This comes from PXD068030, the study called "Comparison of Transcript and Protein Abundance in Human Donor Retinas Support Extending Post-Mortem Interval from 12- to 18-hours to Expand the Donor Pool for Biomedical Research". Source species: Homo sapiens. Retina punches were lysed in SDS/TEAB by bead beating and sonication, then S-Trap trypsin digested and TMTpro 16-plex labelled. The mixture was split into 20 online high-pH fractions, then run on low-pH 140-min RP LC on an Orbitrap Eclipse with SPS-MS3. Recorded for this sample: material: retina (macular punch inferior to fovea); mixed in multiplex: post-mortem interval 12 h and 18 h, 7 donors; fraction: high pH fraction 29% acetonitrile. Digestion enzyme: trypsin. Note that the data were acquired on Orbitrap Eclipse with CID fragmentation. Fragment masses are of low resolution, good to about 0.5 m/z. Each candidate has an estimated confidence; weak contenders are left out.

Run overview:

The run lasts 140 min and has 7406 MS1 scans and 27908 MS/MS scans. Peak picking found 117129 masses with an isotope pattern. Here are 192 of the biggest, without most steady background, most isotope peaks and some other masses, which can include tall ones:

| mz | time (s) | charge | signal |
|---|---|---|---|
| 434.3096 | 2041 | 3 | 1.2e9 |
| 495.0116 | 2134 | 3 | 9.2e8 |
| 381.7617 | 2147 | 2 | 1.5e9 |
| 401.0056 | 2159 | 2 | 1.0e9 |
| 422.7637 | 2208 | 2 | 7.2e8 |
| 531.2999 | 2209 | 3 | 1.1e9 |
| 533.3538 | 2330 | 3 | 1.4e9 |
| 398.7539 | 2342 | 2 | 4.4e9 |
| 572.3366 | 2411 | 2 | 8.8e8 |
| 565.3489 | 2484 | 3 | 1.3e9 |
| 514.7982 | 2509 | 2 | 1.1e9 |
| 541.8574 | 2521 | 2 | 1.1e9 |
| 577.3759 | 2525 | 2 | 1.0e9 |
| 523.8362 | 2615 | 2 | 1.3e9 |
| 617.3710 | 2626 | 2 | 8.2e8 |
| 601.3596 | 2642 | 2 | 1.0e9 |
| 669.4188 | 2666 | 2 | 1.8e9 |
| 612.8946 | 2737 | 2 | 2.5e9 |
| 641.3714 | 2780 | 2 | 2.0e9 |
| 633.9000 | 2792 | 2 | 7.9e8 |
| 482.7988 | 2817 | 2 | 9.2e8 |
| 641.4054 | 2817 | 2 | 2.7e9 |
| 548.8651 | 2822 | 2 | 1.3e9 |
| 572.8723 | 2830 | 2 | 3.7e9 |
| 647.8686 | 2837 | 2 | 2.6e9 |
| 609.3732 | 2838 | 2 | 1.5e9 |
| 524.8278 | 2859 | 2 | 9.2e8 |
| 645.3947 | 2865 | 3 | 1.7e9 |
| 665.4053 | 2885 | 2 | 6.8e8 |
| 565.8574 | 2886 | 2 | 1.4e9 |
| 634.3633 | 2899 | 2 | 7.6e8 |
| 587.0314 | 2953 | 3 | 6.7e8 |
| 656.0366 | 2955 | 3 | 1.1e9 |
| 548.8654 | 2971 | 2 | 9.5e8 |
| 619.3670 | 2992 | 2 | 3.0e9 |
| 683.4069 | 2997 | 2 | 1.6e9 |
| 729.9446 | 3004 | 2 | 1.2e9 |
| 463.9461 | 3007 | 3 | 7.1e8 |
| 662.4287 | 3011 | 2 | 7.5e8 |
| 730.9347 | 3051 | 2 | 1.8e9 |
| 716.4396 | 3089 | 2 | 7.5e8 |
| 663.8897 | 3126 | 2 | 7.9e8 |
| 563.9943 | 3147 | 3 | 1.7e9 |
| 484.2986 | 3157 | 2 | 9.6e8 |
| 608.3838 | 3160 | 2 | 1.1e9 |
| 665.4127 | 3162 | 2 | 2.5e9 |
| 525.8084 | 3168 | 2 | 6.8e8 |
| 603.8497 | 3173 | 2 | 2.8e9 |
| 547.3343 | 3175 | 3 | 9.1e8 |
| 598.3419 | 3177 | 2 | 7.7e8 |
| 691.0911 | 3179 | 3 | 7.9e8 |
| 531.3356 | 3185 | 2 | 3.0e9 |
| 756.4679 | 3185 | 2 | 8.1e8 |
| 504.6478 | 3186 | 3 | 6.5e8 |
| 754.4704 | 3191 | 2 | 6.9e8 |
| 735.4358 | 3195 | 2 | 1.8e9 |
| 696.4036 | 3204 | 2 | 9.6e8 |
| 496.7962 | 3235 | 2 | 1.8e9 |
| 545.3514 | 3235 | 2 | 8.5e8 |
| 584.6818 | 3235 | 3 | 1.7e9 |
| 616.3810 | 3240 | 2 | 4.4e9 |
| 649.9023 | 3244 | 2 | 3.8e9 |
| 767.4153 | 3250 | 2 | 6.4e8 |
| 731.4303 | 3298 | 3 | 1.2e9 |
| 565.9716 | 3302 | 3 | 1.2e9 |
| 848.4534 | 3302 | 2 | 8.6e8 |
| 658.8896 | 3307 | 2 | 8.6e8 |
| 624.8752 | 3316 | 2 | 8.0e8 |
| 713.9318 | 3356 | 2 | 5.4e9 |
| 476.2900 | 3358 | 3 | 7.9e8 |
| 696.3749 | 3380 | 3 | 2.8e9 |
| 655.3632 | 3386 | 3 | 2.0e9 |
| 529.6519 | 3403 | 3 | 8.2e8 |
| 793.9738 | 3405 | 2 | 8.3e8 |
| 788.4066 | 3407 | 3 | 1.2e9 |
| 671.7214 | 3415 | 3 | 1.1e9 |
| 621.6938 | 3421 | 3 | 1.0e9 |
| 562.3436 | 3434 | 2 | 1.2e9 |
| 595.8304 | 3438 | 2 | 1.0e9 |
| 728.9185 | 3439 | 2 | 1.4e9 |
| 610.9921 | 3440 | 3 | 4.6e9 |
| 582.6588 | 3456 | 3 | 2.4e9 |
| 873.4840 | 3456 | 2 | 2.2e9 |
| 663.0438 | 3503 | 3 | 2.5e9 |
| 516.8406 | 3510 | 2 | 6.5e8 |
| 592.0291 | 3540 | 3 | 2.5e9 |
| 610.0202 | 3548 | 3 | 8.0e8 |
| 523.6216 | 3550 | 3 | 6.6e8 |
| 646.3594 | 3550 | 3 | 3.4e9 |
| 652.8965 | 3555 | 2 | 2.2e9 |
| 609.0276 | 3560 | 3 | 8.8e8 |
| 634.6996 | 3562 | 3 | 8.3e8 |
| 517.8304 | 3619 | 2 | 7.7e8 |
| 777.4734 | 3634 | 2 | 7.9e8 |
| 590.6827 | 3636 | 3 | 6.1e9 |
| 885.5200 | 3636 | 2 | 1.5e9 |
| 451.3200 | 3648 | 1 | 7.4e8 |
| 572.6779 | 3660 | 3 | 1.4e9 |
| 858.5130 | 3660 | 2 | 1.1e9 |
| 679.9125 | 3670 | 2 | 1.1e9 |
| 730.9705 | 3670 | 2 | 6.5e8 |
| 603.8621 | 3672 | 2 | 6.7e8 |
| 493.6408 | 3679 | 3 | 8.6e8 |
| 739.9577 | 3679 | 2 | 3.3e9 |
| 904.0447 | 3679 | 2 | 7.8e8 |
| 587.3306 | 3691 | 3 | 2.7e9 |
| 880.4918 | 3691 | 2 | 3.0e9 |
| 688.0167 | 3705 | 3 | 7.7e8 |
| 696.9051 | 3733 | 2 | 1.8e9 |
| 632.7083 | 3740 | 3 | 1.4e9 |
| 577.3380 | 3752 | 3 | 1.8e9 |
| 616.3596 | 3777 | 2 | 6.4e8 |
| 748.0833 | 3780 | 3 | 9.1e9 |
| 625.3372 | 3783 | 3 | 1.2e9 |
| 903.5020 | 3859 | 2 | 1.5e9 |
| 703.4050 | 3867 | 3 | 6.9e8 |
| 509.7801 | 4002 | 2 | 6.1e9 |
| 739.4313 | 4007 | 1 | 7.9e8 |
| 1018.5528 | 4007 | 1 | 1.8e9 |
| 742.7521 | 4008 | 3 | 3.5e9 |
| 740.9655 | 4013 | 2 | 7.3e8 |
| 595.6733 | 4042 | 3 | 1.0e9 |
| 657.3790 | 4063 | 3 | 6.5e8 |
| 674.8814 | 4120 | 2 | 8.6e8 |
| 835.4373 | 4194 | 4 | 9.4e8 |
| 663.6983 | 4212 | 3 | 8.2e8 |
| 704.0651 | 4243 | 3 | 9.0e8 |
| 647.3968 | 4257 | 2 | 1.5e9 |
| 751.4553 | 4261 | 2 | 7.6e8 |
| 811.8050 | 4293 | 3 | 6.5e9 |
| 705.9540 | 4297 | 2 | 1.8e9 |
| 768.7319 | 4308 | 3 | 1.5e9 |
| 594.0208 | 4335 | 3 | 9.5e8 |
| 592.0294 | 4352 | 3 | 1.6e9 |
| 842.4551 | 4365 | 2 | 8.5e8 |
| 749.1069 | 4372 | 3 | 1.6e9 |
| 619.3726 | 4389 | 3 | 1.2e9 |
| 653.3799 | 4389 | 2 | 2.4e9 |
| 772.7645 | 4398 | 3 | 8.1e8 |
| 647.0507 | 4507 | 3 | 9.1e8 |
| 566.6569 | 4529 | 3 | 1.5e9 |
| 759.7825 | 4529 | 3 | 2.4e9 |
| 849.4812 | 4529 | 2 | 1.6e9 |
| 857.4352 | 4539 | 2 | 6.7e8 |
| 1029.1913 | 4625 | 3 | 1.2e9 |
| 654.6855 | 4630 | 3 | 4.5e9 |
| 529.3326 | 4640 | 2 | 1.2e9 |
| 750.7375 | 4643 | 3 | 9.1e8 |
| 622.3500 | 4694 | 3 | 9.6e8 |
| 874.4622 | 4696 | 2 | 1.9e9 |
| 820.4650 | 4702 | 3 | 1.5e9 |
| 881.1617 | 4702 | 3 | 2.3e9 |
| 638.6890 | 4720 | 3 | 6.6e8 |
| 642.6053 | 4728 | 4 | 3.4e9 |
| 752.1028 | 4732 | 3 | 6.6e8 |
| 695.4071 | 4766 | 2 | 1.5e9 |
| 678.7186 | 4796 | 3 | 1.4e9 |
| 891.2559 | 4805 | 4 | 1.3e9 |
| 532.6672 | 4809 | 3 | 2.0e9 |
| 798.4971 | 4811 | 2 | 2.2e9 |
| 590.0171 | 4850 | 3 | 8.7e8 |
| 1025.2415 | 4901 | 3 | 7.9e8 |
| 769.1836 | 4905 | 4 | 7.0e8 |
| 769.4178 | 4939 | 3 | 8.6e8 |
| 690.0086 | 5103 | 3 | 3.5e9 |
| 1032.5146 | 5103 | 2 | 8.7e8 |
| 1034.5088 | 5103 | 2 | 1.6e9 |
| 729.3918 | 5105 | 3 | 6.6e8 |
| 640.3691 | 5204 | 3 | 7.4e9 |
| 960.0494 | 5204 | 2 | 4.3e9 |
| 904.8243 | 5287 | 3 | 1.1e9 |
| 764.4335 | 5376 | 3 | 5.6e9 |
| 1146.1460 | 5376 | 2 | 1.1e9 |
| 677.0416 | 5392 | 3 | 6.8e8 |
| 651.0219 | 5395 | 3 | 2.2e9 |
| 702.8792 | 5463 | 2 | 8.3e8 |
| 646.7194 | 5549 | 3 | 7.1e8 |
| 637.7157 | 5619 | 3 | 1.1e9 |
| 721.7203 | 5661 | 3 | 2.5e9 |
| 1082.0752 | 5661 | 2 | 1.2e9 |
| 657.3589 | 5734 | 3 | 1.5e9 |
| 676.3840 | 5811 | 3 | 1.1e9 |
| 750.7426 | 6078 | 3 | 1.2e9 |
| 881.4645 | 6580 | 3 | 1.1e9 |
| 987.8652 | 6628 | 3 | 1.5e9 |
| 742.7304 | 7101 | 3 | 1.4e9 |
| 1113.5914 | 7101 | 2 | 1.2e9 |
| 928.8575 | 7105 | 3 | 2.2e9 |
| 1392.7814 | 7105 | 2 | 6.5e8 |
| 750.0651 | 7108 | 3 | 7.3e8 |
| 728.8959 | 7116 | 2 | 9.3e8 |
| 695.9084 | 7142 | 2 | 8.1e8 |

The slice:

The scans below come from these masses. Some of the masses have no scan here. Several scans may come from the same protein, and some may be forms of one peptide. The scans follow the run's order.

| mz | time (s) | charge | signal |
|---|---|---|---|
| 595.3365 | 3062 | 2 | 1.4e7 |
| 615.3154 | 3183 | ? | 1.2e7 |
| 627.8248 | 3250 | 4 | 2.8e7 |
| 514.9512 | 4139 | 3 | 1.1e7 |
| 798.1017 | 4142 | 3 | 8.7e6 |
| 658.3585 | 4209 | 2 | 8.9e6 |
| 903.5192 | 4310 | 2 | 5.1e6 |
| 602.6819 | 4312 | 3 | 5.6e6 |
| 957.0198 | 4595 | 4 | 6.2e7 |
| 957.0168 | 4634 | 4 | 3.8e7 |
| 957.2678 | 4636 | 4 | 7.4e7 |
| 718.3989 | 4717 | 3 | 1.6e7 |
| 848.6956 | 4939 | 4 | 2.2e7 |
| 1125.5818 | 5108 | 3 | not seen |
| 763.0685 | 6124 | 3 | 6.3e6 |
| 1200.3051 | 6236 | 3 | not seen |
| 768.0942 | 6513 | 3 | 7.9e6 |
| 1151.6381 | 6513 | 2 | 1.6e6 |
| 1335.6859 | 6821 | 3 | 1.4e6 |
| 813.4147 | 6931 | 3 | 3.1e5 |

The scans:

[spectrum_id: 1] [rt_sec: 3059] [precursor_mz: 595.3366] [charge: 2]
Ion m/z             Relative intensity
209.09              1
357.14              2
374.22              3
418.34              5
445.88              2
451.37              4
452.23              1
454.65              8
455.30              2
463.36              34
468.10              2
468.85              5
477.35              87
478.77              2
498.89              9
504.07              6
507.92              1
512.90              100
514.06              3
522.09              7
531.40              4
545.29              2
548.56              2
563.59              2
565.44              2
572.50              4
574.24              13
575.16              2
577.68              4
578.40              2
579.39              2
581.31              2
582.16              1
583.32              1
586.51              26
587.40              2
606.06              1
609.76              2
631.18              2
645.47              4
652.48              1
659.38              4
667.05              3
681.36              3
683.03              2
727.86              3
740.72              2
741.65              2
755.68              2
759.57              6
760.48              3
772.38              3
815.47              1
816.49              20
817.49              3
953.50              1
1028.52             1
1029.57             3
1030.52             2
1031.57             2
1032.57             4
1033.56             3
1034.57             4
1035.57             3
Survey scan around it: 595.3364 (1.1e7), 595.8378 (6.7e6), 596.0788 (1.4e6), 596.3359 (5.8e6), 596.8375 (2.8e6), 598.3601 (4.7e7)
Peptide: (+304.21)-ILNNGHAF
Posterior probability: 99%
Explained peaks:
- 512.90: b7++
- 477.35: b6++
- 586.51: parent-H2O++
- 816.49: b5+
- 759.57: b4+
- 418.34: b1+
- 645.47: b3+
- 659.38: y6+
- 531.40: b2+
- 817.49: b5+ 13C
- 760.48: b4+ 13C
- 772.38: y7+
- 374.22: y3+

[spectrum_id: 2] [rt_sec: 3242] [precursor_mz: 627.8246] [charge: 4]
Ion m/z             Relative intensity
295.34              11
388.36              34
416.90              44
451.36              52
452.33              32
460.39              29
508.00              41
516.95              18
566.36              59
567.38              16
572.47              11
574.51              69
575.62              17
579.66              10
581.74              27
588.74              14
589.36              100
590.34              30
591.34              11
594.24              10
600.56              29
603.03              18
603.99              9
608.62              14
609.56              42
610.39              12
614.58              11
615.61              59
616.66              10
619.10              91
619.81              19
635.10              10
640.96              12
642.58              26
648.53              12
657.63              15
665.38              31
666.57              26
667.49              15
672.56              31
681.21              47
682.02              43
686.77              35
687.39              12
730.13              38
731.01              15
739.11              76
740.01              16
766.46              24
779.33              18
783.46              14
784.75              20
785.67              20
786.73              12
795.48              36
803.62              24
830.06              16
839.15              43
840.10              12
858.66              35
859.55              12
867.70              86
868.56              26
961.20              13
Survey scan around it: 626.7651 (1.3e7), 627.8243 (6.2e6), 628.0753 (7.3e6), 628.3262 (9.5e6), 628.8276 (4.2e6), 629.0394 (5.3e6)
Peptide: (+304.21)-FHWGSLDGQGSEHTVDK(+304.21)
Posterior probability: 99%
Explained peaks:
- 589.36: b2+
- 867.70: y14++
- 739.11: y11++ or b11++
- 574.51: b7++
- 615.61: b14+++
- 566.36: y2+
- 451.36: y1+
- 416.90: b4++
- 839.15: y13++
- 795.48: y12++
- 388.36: b3++
- 665.38: y3+
- 590.34: b2+ 13C
- 460.39: b5++
- 803.62: b12++
- 766.46: y4+
- 516.95: b6++ or y6++
- 603.03: b8++
- 567.38: y2+ 13C
- 588.74: y8++
- 295.34: b2++

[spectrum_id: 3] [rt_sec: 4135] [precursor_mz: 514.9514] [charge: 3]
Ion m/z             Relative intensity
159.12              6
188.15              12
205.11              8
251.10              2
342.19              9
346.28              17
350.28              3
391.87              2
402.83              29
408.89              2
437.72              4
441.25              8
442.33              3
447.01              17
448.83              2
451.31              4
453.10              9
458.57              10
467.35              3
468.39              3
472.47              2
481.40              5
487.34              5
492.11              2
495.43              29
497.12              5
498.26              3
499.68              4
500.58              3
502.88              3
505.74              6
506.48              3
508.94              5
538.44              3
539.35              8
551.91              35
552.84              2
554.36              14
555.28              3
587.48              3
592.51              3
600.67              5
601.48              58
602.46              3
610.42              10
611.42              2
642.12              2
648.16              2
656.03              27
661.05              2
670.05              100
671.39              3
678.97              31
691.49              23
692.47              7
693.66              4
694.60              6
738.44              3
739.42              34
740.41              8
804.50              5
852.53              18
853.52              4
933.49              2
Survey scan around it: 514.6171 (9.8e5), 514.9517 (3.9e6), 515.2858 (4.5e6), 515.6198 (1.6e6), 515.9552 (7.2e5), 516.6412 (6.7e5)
Peptide: (+304.21)-YAAELHLVHW
Posterior probability: 99%
Explained peaks:
- 670.05: b9++
- 601.48: b8++
- 551.91: b7++
- 739.42: b4+
- 402.83: y6++
- 495.43: b6++
- 691.49: y5+
- 852.53: b5+
- 447.01: b9+++
- 346.28: y5++
- 554.36: y4+
- 188.15: y1-NH3+
- 610.42: b3+
- 458.57: y7-H2O++
- 342.19: y2+
- 740.41: b4+ 13C
- 441.25: y3+
- 205.11: y1+
- 539.35: b2+
- 692.47: y5+ 13C
- 159.12: immonium W
- 804.50: y6+
- 853.52: b5+ 13C
- 467.35: y7++
- 502.88: y8++
- 555.28: y4+ 13C
- 442.33: y3+ 13C
- 538.44: y9++
- 611.42: b3+ 13C
- 933.49: y7+

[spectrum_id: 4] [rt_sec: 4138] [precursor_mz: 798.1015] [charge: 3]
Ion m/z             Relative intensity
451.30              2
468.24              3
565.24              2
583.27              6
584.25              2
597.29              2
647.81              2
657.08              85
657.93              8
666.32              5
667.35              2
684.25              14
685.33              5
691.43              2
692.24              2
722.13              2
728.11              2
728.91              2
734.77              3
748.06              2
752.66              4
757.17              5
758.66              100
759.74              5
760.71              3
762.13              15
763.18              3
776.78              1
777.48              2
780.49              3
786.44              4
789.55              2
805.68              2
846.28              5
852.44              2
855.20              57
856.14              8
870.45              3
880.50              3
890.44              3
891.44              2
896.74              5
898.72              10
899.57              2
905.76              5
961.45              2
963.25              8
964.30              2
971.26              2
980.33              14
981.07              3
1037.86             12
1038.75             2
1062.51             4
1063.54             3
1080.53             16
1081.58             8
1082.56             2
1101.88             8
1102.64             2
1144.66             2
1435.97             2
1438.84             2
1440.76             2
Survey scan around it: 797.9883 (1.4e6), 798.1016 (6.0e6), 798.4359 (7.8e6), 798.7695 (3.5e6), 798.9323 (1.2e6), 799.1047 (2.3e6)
Peptide: (+304.21)-YDPSLK(+304.21)PLSVSYDQAT
Posterior probability: 99%
Explained peaks:
- 657.08: b6++
- 855.20: b10++
- 1080.53: y10+
- 762.13: b8++
- 980.33: b12++
- 684.25: y6+
- 1037.86: b13++
- 898.72: b11++
- 1101.88: b14++
- 963.25: y15++
- 1081.58: y10+ 13C
- 583.27: b2+
- 666.32: y6-H2O+
- 905.76: y14++
- 757.17: y11++
- 685.33: y6+ 13C
- 1062.51: y10-H2O+
- 880.50: b5+
- 468.24: b1+
- 870.45: y8+
- 565.24: b2-H2O+
- 667.35: y6-H2O+ 13C
- 584.25: b2+ 13C

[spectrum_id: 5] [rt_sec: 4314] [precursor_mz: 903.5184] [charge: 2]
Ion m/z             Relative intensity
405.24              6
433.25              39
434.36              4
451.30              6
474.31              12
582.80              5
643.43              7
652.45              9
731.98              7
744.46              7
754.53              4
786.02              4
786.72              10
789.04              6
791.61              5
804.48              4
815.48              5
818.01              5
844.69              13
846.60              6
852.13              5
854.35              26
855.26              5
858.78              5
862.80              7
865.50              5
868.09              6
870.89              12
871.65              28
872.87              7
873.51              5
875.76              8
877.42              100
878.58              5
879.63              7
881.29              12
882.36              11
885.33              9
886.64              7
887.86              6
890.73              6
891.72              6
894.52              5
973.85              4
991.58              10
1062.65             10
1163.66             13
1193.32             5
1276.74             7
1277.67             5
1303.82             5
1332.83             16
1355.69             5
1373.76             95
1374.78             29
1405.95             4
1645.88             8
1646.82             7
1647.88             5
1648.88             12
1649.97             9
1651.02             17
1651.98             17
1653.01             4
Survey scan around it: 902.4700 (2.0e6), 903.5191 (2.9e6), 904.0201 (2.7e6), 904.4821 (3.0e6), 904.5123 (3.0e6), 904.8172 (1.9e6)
Peptide: (+304.21)-QPLTATTLSDVLSR
Posterior probability: 99%
Explained peaks:
- 1373.76: y13+
- 433.25: b1+
- 1374.78: y13+ 13C
- 1332.83: b10+
- 1163.66: y11+
- 474.31: y4+
- 991.58: y9+
- 1062.65: y10+
- 744.46: b4+
- 643.43: b3+
- 1276.74: y12+
- 405.24: a1+
- 1355.69: y13-H2O+
- 873.51: y8-NH3+
- 894.52: parent-H2O++
- 815.48: b5+
- 1277.67: y12+ 13C
- 434.36: b1+ 13C

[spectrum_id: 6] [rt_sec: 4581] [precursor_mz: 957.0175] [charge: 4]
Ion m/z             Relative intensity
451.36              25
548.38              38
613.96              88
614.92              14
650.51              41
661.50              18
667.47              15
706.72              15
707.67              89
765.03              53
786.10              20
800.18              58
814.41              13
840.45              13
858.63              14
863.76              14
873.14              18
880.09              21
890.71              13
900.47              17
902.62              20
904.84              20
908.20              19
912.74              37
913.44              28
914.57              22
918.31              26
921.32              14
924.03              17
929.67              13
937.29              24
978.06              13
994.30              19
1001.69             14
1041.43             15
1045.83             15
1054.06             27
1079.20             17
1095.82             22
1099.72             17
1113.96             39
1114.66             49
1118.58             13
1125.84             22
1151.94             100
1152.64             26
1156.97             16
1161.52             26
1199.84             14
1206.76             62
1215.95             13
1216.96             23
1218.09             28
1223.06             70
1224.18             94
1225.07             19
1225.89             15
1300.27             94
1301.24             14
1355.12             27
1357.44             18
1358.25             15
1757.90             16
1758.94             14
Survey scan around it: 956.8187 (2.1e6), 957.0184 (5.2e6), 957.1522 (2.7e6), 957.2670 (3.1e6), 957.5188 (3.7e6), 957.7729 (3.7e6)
Peptide: (+304.21)-K(+304.21)LNFN(+0.98)GEGEPEELMVDNWRPAQPLK(+304.21)
Posterior probability: 80%
Alternatives: (+304.21)-K(+304.21)LN(+0.98)FNGEGEPEELMVDNWRPAQPLK(+304.21) - 15%
Explained peaks (top candidate):
- 1300.27: y20++ or y8+
- 613.96: b5++
- 1206.76: b16++
- 800.18: b9++
- 765.03: y10++
- 650.51: y8++
- 1113.96: y7+
- 913.44: b11++
- 451.36: y1+
- 1095.82: y7-H2O+
- 880.09: y12++
- 661.50: y3+
- 1099.72: b14++

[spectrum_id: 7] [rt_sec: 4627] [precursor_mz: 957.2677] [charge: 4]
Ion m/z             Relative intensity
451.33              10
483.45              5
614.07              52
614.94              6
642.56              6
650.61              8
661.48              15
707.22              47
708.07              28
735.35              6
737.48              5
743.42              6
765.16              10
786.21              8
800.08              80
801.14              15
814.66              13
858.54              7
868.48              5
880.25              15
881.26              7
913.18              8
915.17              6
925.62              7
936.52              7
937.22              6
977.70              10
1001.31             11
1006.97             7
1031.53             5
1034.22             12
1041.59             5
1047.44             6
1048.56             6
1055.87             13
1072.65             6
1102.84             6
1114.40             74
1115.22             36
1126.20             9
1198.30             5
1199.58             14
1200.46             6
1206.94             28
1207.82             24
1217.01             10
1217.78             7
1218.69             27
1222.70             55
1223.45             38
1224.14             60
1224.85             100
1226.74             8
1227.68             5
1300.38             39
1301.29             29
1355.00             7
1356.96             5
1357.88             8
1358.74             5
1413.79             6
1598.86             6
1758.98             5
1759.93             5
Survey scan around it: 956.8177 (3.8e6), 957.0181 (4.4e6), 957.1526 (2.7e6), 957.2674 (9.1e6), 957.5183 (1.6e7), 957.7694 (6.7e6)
Peptide: (+304.21)-K(+304.21)LNFN(+0.98)GEGEPEELMVDNWRPAQPLK(+304.21) with an M+1 precursor
Posterior probability: 75%
Alternatives: (+304.21)-K(+304.21)LN(+0.98)FNGEGEPEELMVDNWRPAQPLK(+304.21) with an M+1 precursor - 10%
Explained peaks (top candidate):
- 800.08: b9++
- 1114.40: y16++
- 614.07: b5++
- 707.22: b7++ or y9++
- 1300.38: y20++
- 1206.94: b16++ or y18++
- 880.25: y12++
- 661.48: y3+
- 1055.87: b22+++
- 814.66: y11++
- 1034.22: b13++
- 1001.31: y14++
- 977.70: b12++
- 765.16: y10++
- 451.33: y1+
- 1226.74: b5+
- 913.18: b11++
- 1357.88: y21++
- 650.61: y8++
- 786.21: y17+++
- 1413.79: y9+
- 1598.86: b9+
- 642.56: b6++
- 735.35: b8++
- 1356.96: b18++
- 1758.98: y12+
- 737.48: b1+
- 1227.68: b5+ 13C
- 1759.93: y12+ 13C

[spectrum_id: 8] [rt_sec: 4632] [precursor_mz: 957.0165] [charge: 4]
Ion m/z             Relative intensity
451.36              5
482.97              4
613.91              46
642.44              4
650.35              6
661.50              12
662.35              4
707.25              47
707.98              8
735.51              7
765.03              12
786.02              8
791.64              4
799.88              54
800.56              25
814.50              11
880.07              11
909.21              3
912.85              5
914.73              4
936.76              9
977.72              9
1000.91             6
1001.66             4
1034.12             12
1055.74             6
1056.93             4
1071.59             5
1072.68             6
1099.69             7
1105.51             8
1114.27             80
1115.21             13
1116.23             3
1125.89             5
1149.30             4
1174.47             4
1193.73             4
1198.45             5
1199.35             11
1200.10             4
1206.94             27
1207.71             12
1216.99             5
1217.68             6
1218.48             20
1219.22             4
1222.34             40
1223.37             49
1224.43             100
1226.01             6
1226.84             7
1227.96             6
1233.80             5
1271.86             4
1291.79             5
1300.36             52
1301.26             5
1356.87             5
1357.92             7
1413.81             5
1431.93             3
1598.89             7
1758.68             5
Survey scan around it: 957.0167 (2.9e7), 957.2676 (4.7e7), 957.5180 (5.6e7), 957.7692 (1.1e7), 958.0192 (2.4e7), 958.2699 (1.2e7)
Peptide: (+304.21)-K(+304.21)LNFN(+0.98)GEGEPEELMVDNWRPAQPLK(+304.21)
Posterior probability: 95%
Explained peaks:
- 1114.27: y16++
- 799.88: b9++
- 1300.36: y20++
- 707.25: b7++
- 613.91: b5++
- 1206.94: b16++ or y18++
- 765.03: y10++
- 661.50: y3+
- 1034.12: b13++
- 814.50: y11++
- 880.07: y12++
- 936.76: y13++ or a3+
- 977.72: b12++
- 1099.69: b14++
- 735.51: b8++
- 1598.89: b9+
- 1357.92: y21++
- 1226.84: b5+
- 650.35: y8++
- 1227.96: b5+ 13C
- 1356.87: b18++
- 451.36: y1+
- 1413.81: y9+
- 1271.86: y19++
- 642.44: b6++
- 482.97: b3++
- 1149.30: b15++
- 662.35: y3+ 13C

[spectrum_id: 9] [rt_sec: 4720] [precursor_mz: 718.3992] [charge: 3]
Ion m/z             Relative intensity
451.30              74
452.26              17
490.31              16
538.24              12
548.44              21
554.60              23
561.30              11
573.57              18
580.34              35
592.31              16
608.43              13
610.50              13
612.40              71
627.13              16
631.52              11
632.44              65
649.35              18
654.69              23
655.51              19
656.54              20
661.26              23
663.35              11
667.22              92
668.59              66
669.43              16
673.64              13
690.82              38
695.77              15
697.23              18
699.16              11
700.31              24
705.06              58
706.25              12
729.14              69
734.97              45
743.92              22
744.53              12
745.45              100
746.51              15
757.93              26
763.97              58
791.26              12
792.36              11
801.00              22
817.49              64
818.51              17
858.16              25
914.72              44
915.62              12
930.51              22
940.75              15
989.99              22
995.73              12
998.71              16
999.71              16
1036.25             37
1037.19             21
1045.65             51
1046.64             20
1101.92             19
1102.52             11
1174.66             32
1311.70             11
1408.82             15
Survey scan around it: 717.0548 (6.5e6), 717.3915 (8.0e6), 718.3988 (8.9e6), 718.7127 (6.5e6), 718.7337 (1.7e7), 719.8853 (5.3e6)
Peptide: (+304.21)-QAGALPHEDLPFWLVR
Posterior probability: 99%
Explained peaks:
- 745.45: b5+
- 612.40: b9++
- 632.44: b4+
- 817.49: y6+
- 705.06: y11++
- 1045.65: y8+
- 1174.66: y9+
- 989.99: b15++
- 930.51: y7+
- 656.54: y10++
- 1046.64: y8+ 13C
- 818.51: y6+ 13C
- 490.31: b7++
- 940.75: b14++
- 746.51: b5+ 13C
- 1408.82: y11+
- 791.26: b12++
- 561.30: b3+
- 1311.70: y10+

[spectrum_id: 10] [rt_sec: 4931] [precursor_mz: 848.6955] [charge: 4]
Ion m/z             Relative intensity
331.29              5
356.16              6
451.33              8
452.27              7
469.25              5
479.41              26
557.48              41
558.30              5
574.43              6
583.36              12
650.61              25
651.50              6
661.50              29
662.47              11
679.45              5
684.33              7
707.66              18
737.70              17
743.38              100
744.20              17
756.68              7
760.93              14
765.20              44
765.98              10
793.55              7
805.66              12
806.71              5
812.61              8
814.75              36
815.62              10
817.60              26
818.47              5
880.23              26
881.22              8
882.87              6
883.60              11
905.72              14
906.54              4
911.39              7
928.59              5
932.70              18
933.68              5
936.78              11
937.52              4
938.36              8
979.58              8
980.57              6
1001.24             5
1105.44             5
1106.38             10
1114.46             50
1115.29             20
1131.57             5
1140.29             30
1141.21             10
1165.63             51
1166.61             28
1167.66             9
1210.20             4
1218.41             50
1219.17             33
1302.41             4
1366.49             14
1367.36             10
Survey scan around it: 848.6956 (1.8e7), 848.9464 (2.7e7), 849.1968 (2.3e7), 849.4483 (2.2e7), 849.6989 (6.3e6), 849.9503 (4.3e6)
Relative to scan 8, this peptide measures about 433.28 Da lighter. Shared peaks include scan 8's y1+, y3+, y8++, y10++, y11++, y12++ and y16++. Moved by the same mass, divided by the ion's charge: that scan's b5+ to 793.55 (b4+ here), b9+ to 1165.63 (b8+ here), b9++ to 583.36 (b8++ here), b12++ to 760.93 (b11++ here), b13++ to 817.60 (b12++ here).
Peptide: (+304.21)-LNFNGEGEPEELMVDNWRPAQPLK(+304.21)
Posterior probability: 99%
Explained peaks:
- 743.38: y16+++
- 1165.63: b8+
- 1114.46: y16++
- 1218.41: b18++
- 765.20: y10++
- 557.48: y7++
- 814.75: y11++
- 1140.29: b17++
- 661.50: y3+
- 1166.61: b8+ 13C
- 817.60: b12++
- 880.23: y12++
- 479.41: y6++
- 650.61: y8++
- 707.66: y9++
- 932.70: b14++
- 760.93: b11++
- 1366.49: b21++
- 583.36: b8++
- 662.47: y3+ 13C
- 936.78: y13++
- 451.33: y1+
- 979.58: b6+
- 793.55: b4+
- 882.87: b13++
- 980.57: b6+ 13C
- 1001.24: y14++
- 331.29: y3++
- 679.45: b3+
- 1302.41: b20++

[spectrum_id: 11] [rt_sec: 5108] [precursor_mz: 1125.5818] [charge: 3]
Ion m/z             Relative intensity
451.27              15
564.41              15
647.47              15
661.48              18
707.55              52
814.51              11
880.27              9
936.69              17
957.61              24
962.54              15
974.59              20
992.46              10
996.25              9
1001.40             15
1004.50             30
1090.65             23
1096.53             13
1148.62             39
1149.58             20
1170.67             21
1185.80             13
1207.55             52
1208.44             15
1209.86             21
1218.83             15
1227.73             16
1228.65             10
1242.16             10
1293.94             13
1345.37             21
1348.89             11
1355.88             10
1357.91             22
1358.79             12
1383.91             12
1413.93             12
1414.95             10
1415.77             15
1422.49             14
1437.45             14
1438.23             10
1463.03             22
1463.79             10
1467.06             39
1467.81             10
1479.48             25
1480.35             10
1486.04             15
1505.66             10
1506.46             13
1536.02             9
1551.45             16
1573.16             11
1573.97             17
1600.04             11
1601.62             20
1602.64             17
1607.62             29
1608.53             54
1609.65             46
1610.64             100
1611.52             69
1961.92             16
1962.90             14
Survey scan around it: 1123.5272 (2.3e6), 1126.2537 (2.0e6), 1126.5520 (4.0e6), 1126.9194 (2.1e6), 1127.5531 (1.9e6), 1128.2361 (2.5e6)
Relative to scan 10, the neutral mass is about 17.03 Da lighter. The peaks in common include that scan's y1+, y3+, y9++, y11++, y12++ and y13++. Shifted by that mass, divided by the ion's charge: scan 10's b6+ to 962.54, b8+ to 1148.62, b18++ to 1209.86, b20++ to 1293.94, b21++ to 1357.91.
Peptide: (+304.21)-LNFN(-17.03)GEGEPEELMVDNWRPAQPLK(+304.21)
Posterior probability: 55%
Alternatives: (+304.21)-LN(-17.03)FNGEGEPEELMVDNWRPAQPLK(+304.21) - 15%; another sequence or form - 30%
Explained peaks (top candidate):
- 707.55: y9++
- 1207.55: y18++
- 1148.62: b8+
- 1479.48: y23++
- 957.61: y6+
- 1463.03: b23++
- 1357.91: b21++
- 1209.86: b18++
- 1149.58: b8+ 13C
- 661.48: y3+
- 936.69: y13++
- 1227.73: b9-H2O+
- 1961.92: b15+
- 1001.40: y14++ or b7-H2O+
- 962.54: b6+
- 564.41: y2+
- 451.27: y1+
- 1422.49: y22++
- 1962.90: b15+ 13C
- 1293.94: b20++
- 1413.93: y9+
- 814.51: y11++
- 1348.89: y21++ or b21-H2O++
- 1414.95: y9+ 13C
- 1228.65: b9-H2O+ 13C
- 880.27: y12++

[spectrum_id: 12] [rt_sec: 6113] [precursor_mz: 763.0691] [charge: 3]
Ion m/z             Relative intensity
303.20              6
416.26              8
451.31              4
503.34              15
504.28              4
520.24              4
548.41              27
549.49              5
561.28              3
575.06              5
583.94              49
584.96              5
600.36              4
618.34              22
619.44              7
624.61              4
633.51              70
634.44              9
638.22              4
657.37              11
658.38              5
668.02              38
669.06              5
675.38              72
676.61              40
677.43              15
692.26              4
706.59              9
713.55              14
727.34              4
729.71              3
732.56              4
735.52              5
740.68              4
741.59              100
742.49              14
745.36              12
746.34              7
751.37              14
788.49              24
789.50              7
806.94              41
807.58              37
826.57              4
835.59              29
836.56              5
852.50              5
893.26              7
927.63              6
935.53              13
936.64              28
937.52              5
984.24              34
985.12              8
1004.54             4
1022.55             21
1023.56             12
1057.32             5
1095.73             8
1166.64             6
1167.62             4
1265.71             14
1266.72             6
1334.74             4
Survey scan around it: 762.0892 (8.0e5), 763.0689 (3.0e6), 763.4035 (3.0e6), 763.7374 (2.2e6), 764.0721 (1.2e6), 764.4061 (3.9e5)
Peptide: (+304.21)-FGEITNEAVSFLGDSLQR
Posterior probability: 99%
Explained peaks:
- 741.59: b11-H2O++
- 675.38: y6+
- 633.51: b9++
- 583.94: b8++
- 806.94: b12++
- 668.02: b10-H2O++
- 984.24: b16-H2O++
- 835.59: b13++
- 936.64: b15++
- 548.41: b7++
- 788.49: y7+
- 618.34: y5+
- 1022.55: y9+
- 503.34: y4+
- 751.37: b4+
- 1265.71: b9+
- 935.53: y8+
- 1023.56: y9+ 13C
- 657.37: y6-H2O+
- 1095.73: b7+
- 416.26: y3+
- 619.44: y5+ 13C
- 789.50: y7+ 13C
- 927.63: b15-H2O++
- 1166.64: b8+
- 1266.72: b9+ 13C
- 303.20: y2+
- 852.50: b5+
- 1057.32: b17++
- 1004.54: y9-H2O+
- 504.28: y4+ 13C
- 600.36: y5-H2O+
- 826.57: b13-H2O++
- 1167.62: b8+ 13C
- 1334.74: b10-H2O+
- 561.28: y10++

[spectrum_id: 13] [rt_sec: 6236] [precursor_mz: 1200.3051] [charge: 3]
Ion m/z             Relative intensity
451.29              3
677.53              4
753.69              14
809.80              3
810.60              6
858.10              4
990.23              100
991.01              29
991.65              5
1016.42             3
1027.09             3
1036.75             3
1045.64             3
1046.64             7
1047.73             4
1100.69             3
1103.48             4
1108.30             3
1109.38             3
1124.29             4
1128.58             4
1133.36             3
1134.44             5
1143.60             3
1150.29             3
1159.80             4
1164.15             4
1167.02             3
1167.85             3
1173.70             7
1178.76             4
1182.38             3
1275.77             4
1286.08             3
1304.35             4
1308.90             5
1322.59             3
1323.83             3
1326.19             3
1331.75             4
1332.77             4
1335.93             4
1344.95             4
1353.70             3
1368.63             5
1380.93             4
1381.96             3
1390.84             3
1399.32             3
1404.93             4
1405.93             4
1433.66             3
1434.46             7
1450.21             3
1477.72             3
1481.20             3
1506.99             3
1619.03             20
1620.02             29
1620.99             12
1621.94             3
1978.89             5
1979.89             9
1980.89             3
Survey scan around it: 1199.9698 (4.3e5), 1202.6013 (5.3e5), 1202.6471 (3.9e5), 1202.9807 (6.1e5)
Peptide: (+304.21)-LVYVGISIENIIPPQEPDFSEDQEEK(+304.21) with an M+2 precursor
Posterior probability: 70%
Alternatives: another sequence or form - 30%
Explained peaks:
- 990.23: y14++
- 1619.03: b12+
- 753.69: b11++
- 1046.64: y15++
- 1978.89: y14+
- 1036.75: b7+
- 451.29: y1+

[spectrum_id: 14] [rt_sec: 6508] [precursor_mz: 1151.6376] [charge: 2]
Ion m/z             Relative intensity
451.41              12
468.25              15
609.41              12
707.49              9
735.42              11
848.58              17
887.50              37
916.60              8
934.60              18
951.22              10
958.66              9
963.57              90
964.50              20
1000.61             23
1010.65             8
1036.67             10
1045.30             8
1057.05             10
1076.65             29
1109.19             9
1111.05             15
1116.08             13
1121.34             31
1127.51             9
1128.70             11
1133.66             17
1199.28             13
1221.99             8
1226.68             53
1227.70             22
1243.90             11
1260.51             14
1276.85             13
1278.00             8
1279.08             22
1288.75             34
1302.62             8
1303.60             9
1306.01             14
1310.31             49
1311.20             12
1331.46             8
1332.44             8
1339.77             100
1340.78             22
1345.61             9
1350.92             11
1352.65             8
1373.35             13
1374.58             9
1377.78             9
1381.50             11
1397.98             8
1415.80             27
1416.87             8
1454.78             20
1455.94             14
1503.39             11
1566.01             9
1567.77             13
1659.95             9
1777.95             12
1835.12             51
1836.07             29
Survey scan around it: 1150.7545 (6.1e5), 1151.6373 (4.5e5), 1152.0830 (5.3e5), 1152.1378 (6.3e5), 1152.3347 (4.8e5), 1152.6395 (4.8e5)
Peptide: (+304.21)-YGPLLDLPELPFPELER
Posterior probability: 99%
Explained peaks:
- 1339.77: y11+
- 963.57: b6+
- 1226.68: y10+
- 1835.12: y16+
- 887.50: y7+
- 1076.65: b7+
- 1836.07: y16+ 13C
- 1415.80: b10+
- 1000.61: y8+
- 1227.70: y10+ 13C
- 1340.78: y11+ 13C
- 964.50: b6+ 13C
- 1454.78: y12+
- 848.58: b5+
- 468.25: b1+
- 1455.94: y12+ 13C
- 1567.77: y13+
- 1777.95: y15+
- 735.42: b4+
- 707.49: a4+
- 1659.95: b12+
- 1302.62: b9+
- 1416.87: b10+ 13C

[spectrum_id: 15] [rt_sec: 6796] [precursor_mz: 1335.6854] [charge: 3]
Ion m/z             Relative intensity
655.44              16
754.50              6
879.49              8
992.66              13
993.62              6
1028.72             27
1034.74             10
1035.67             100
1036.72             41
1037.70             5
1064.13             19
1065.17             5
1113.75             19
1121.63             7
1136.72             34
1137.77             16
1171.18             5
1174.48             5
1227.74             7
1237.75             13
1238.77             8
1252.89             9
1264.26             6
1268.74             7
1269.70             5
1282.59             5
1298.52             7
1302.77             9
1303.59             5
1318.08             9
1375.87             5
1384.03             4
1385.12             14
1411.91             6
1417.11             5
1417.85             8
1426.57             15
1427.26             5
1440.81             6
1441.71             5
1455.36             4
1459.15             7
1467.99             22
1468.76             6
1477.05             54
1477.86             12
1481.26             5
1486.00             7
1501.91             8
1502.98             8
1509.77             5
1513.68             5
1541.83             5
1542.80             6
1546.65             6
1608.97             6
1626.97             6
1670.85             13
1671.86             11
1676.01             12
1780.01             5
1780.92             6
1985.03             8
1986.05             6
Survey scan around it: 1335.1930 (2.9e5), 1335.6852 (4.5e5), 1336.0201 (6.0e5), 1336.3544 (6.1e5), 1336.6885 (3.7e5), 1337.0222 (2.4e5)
Peptide: (+304.21)-INEAFIEM(+15.99)ATTEDAQAAVDYYTTTPALVFGK(+304.21)
Posterior probability: 99%
Explained peaks:
- 1035.67: y7+
- 1477.05: b24-H2O++
- 1036.72: y7+ 13C
- 1136.72: y8+
- 1028.72: b16++
- 1113.75: b18++
- 1064.13: b17++
- 1137.77: y8+ 13C
- 655.44: y3+
- 1385.12: b22++
- 1670.85: b12+
- 992.66: b6+
- 1237.75: y9+
- 1676.01: b28++
- 1671.86: b12+ 13C
- 1252.89: b20++
- 1501.91: y11+
- 1238.77: y9+ 13C
- 879.49: b5+
- 1502.98: y11+ 13C
- 1985.03: b15+
- 1121.63: b7+
- 1268.74: b8+
- 754.50: y4+
- 1440.81: b10+
- 1780.92: y13+ 13C
- 993.62: b6+ 13C
- 1986.05: b15+ 13C
- 1269.70: b8+ 13C
- 1780.01: y13+
- 1441.71: b10+ 13C
- 1541.83: b11+
- 1171.18: b19++

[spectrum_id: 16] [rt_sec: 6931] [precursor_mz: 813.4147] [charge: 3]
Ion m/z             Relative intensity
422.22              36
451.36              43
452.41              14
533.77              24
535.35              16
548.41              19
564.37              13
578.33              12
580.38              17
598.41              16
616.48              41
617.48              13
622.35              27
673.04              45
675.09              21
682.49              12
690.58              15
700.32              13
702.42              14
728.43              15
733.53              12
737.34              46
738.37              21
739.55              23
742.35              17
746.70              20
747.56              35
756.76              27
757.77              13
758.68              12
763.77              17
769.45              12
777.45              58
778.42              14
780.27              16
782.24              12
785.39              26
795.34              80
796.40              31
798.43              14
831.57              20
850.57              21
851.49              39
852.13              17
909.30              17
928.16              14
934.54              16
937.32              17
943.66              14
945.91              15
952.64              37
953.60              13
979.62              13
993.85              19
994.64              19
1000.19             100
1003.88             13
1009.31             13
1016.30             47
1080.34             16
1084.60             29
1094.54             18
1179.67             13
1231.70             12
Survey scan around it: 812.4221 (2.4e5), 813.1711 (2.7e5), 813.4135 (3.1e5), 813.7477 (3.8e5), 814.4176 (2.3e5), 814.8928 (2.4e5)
Peptide: (+304.21)-FYSPATIFIDEIDSIC(+57.02)SR
Posterior probability: 90%
Explained peaks:
- 1000.19: b15-H2O++
- 795.34: b11++
- 737.34: y6+
- 673.04: b9++
- 616.48: b8++
- 851.49: b12++
- 952.64: b14++
- 422.22: y3+
- 1084.60: b7+
- 622.35: y5+
- 850.57: y7+
- 738.37: y6+ 13C
- 1094.54: y9+
- 535.35: y4+
- 702.42: b3+
- 1009.31: b15++
- 979.62: y8+
- 1231.70: b8+

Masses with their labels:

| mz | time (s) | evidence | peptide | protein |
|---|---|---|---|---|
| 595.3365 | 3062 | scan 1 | (+304.21)-ILNNGHAF | CA2 |
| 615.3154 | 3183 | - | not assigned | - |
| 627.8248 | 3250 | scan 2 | (+304.21)-FHWGSLDGQGSEHTVDK(+304.21) | CA2 |
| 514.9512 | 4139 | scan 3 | (+304.21)-YAAELHLVHW | CA2 (or a close relative) |
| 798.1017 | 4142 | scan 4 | (+304.21)-YDPSLK(+304.21)PLSVSYDQAT | CA2 |
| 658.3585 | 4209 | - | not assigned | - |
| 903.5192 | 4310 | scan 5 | (+304.21)-QPLTATTLSDVLSR | FRYL |
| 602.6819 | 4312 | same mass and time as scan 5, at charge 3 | (+304.21)-QPLTATTLSDVLSR | FRYL |
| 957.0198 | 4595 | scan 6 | (+304.21)-K(+304.21)LNFN(+0.98)GEGEPEELMVDNWRPAQPLK(+304.21) (site uncertain) | CA2 |
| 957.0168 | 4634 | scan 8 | (+304.21)-K(+304.21)LNFN(+0.98)GEGEPEELMVDNWRPAQPLK(+304.21) | CA2 |
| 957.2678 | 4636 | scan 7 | (+304.21)-K(+304.21)LNFN(+0.98)GEGEPEELMVDNWRPAQPLK(+304.21) with an M+1 precursor (uncertain) | CA2 |
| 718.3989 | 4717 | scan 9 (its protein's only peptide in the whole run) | (+304.21)-QAGALPHEDLPFWLVR | LMF2 (rests on one peptide) |
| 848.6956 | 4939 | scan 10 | (+304.21)-LNFNGEGEPEELMVDNWRPAQPLK(+304.21) | CA2 |
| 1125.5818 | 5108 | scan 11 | (+304.21)-LNFN(-17.03)GEGEPEELMVDNWRPAQPLK(+304.21) (uncertain) | CA2, if the peptide is right |
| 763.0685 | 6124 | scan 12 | (+304.21)-FGEITNEAVSFLGDSLQR | FRYL |
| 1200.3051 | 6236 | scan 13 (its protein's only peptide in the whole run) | (+304.21)-LVYVGISIENIIPPQEPDFSEDQEEK(+304.21) with an M+2 precursor (uncertain) | RSF1, if the peptide is right (rests on one peptide) |
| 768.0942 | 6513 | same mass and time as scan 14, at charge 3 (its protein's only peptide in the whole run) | (+304.21)-YGPLLDLPELPFPELER | RSF1 (rests on one peptide) |
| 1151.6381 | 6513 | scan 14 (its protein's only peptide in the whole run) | (+304.21)-YGPLLDLPELPFPELER | RSF1 (rests on one peptide) |
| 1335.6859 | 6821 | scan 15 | (+304.21)-INEAFIEM(+15.99)ATTEDAQAAVDYYTTTPALVFGK(+304.21) | MATR3 |
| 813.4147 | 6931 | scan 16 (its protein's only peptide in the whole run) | (+304.21)-FYSPATIFIDEIDSIC(+57.02)SR | KATNA1 (rests on one peptide) |

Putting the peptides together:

- Scans 1, 2, 3, 4, 6, 7, 8 and 10: 6 peptides of Carbonic anhydrase 2 (CA2, P00918). These scans cover residues 40-55, 59-66, 95-111, 114-123 and 227-251 of its 260 residues. 1 of the peptides could also come from a close relative. Scan 11 may belong here too.
- Scans 5 and 12: 2 peptides of Protein furry homolog-like (FRYL, O94915). These scans cover residues 1838-1851 and 2721-2738 of its 3013 residues.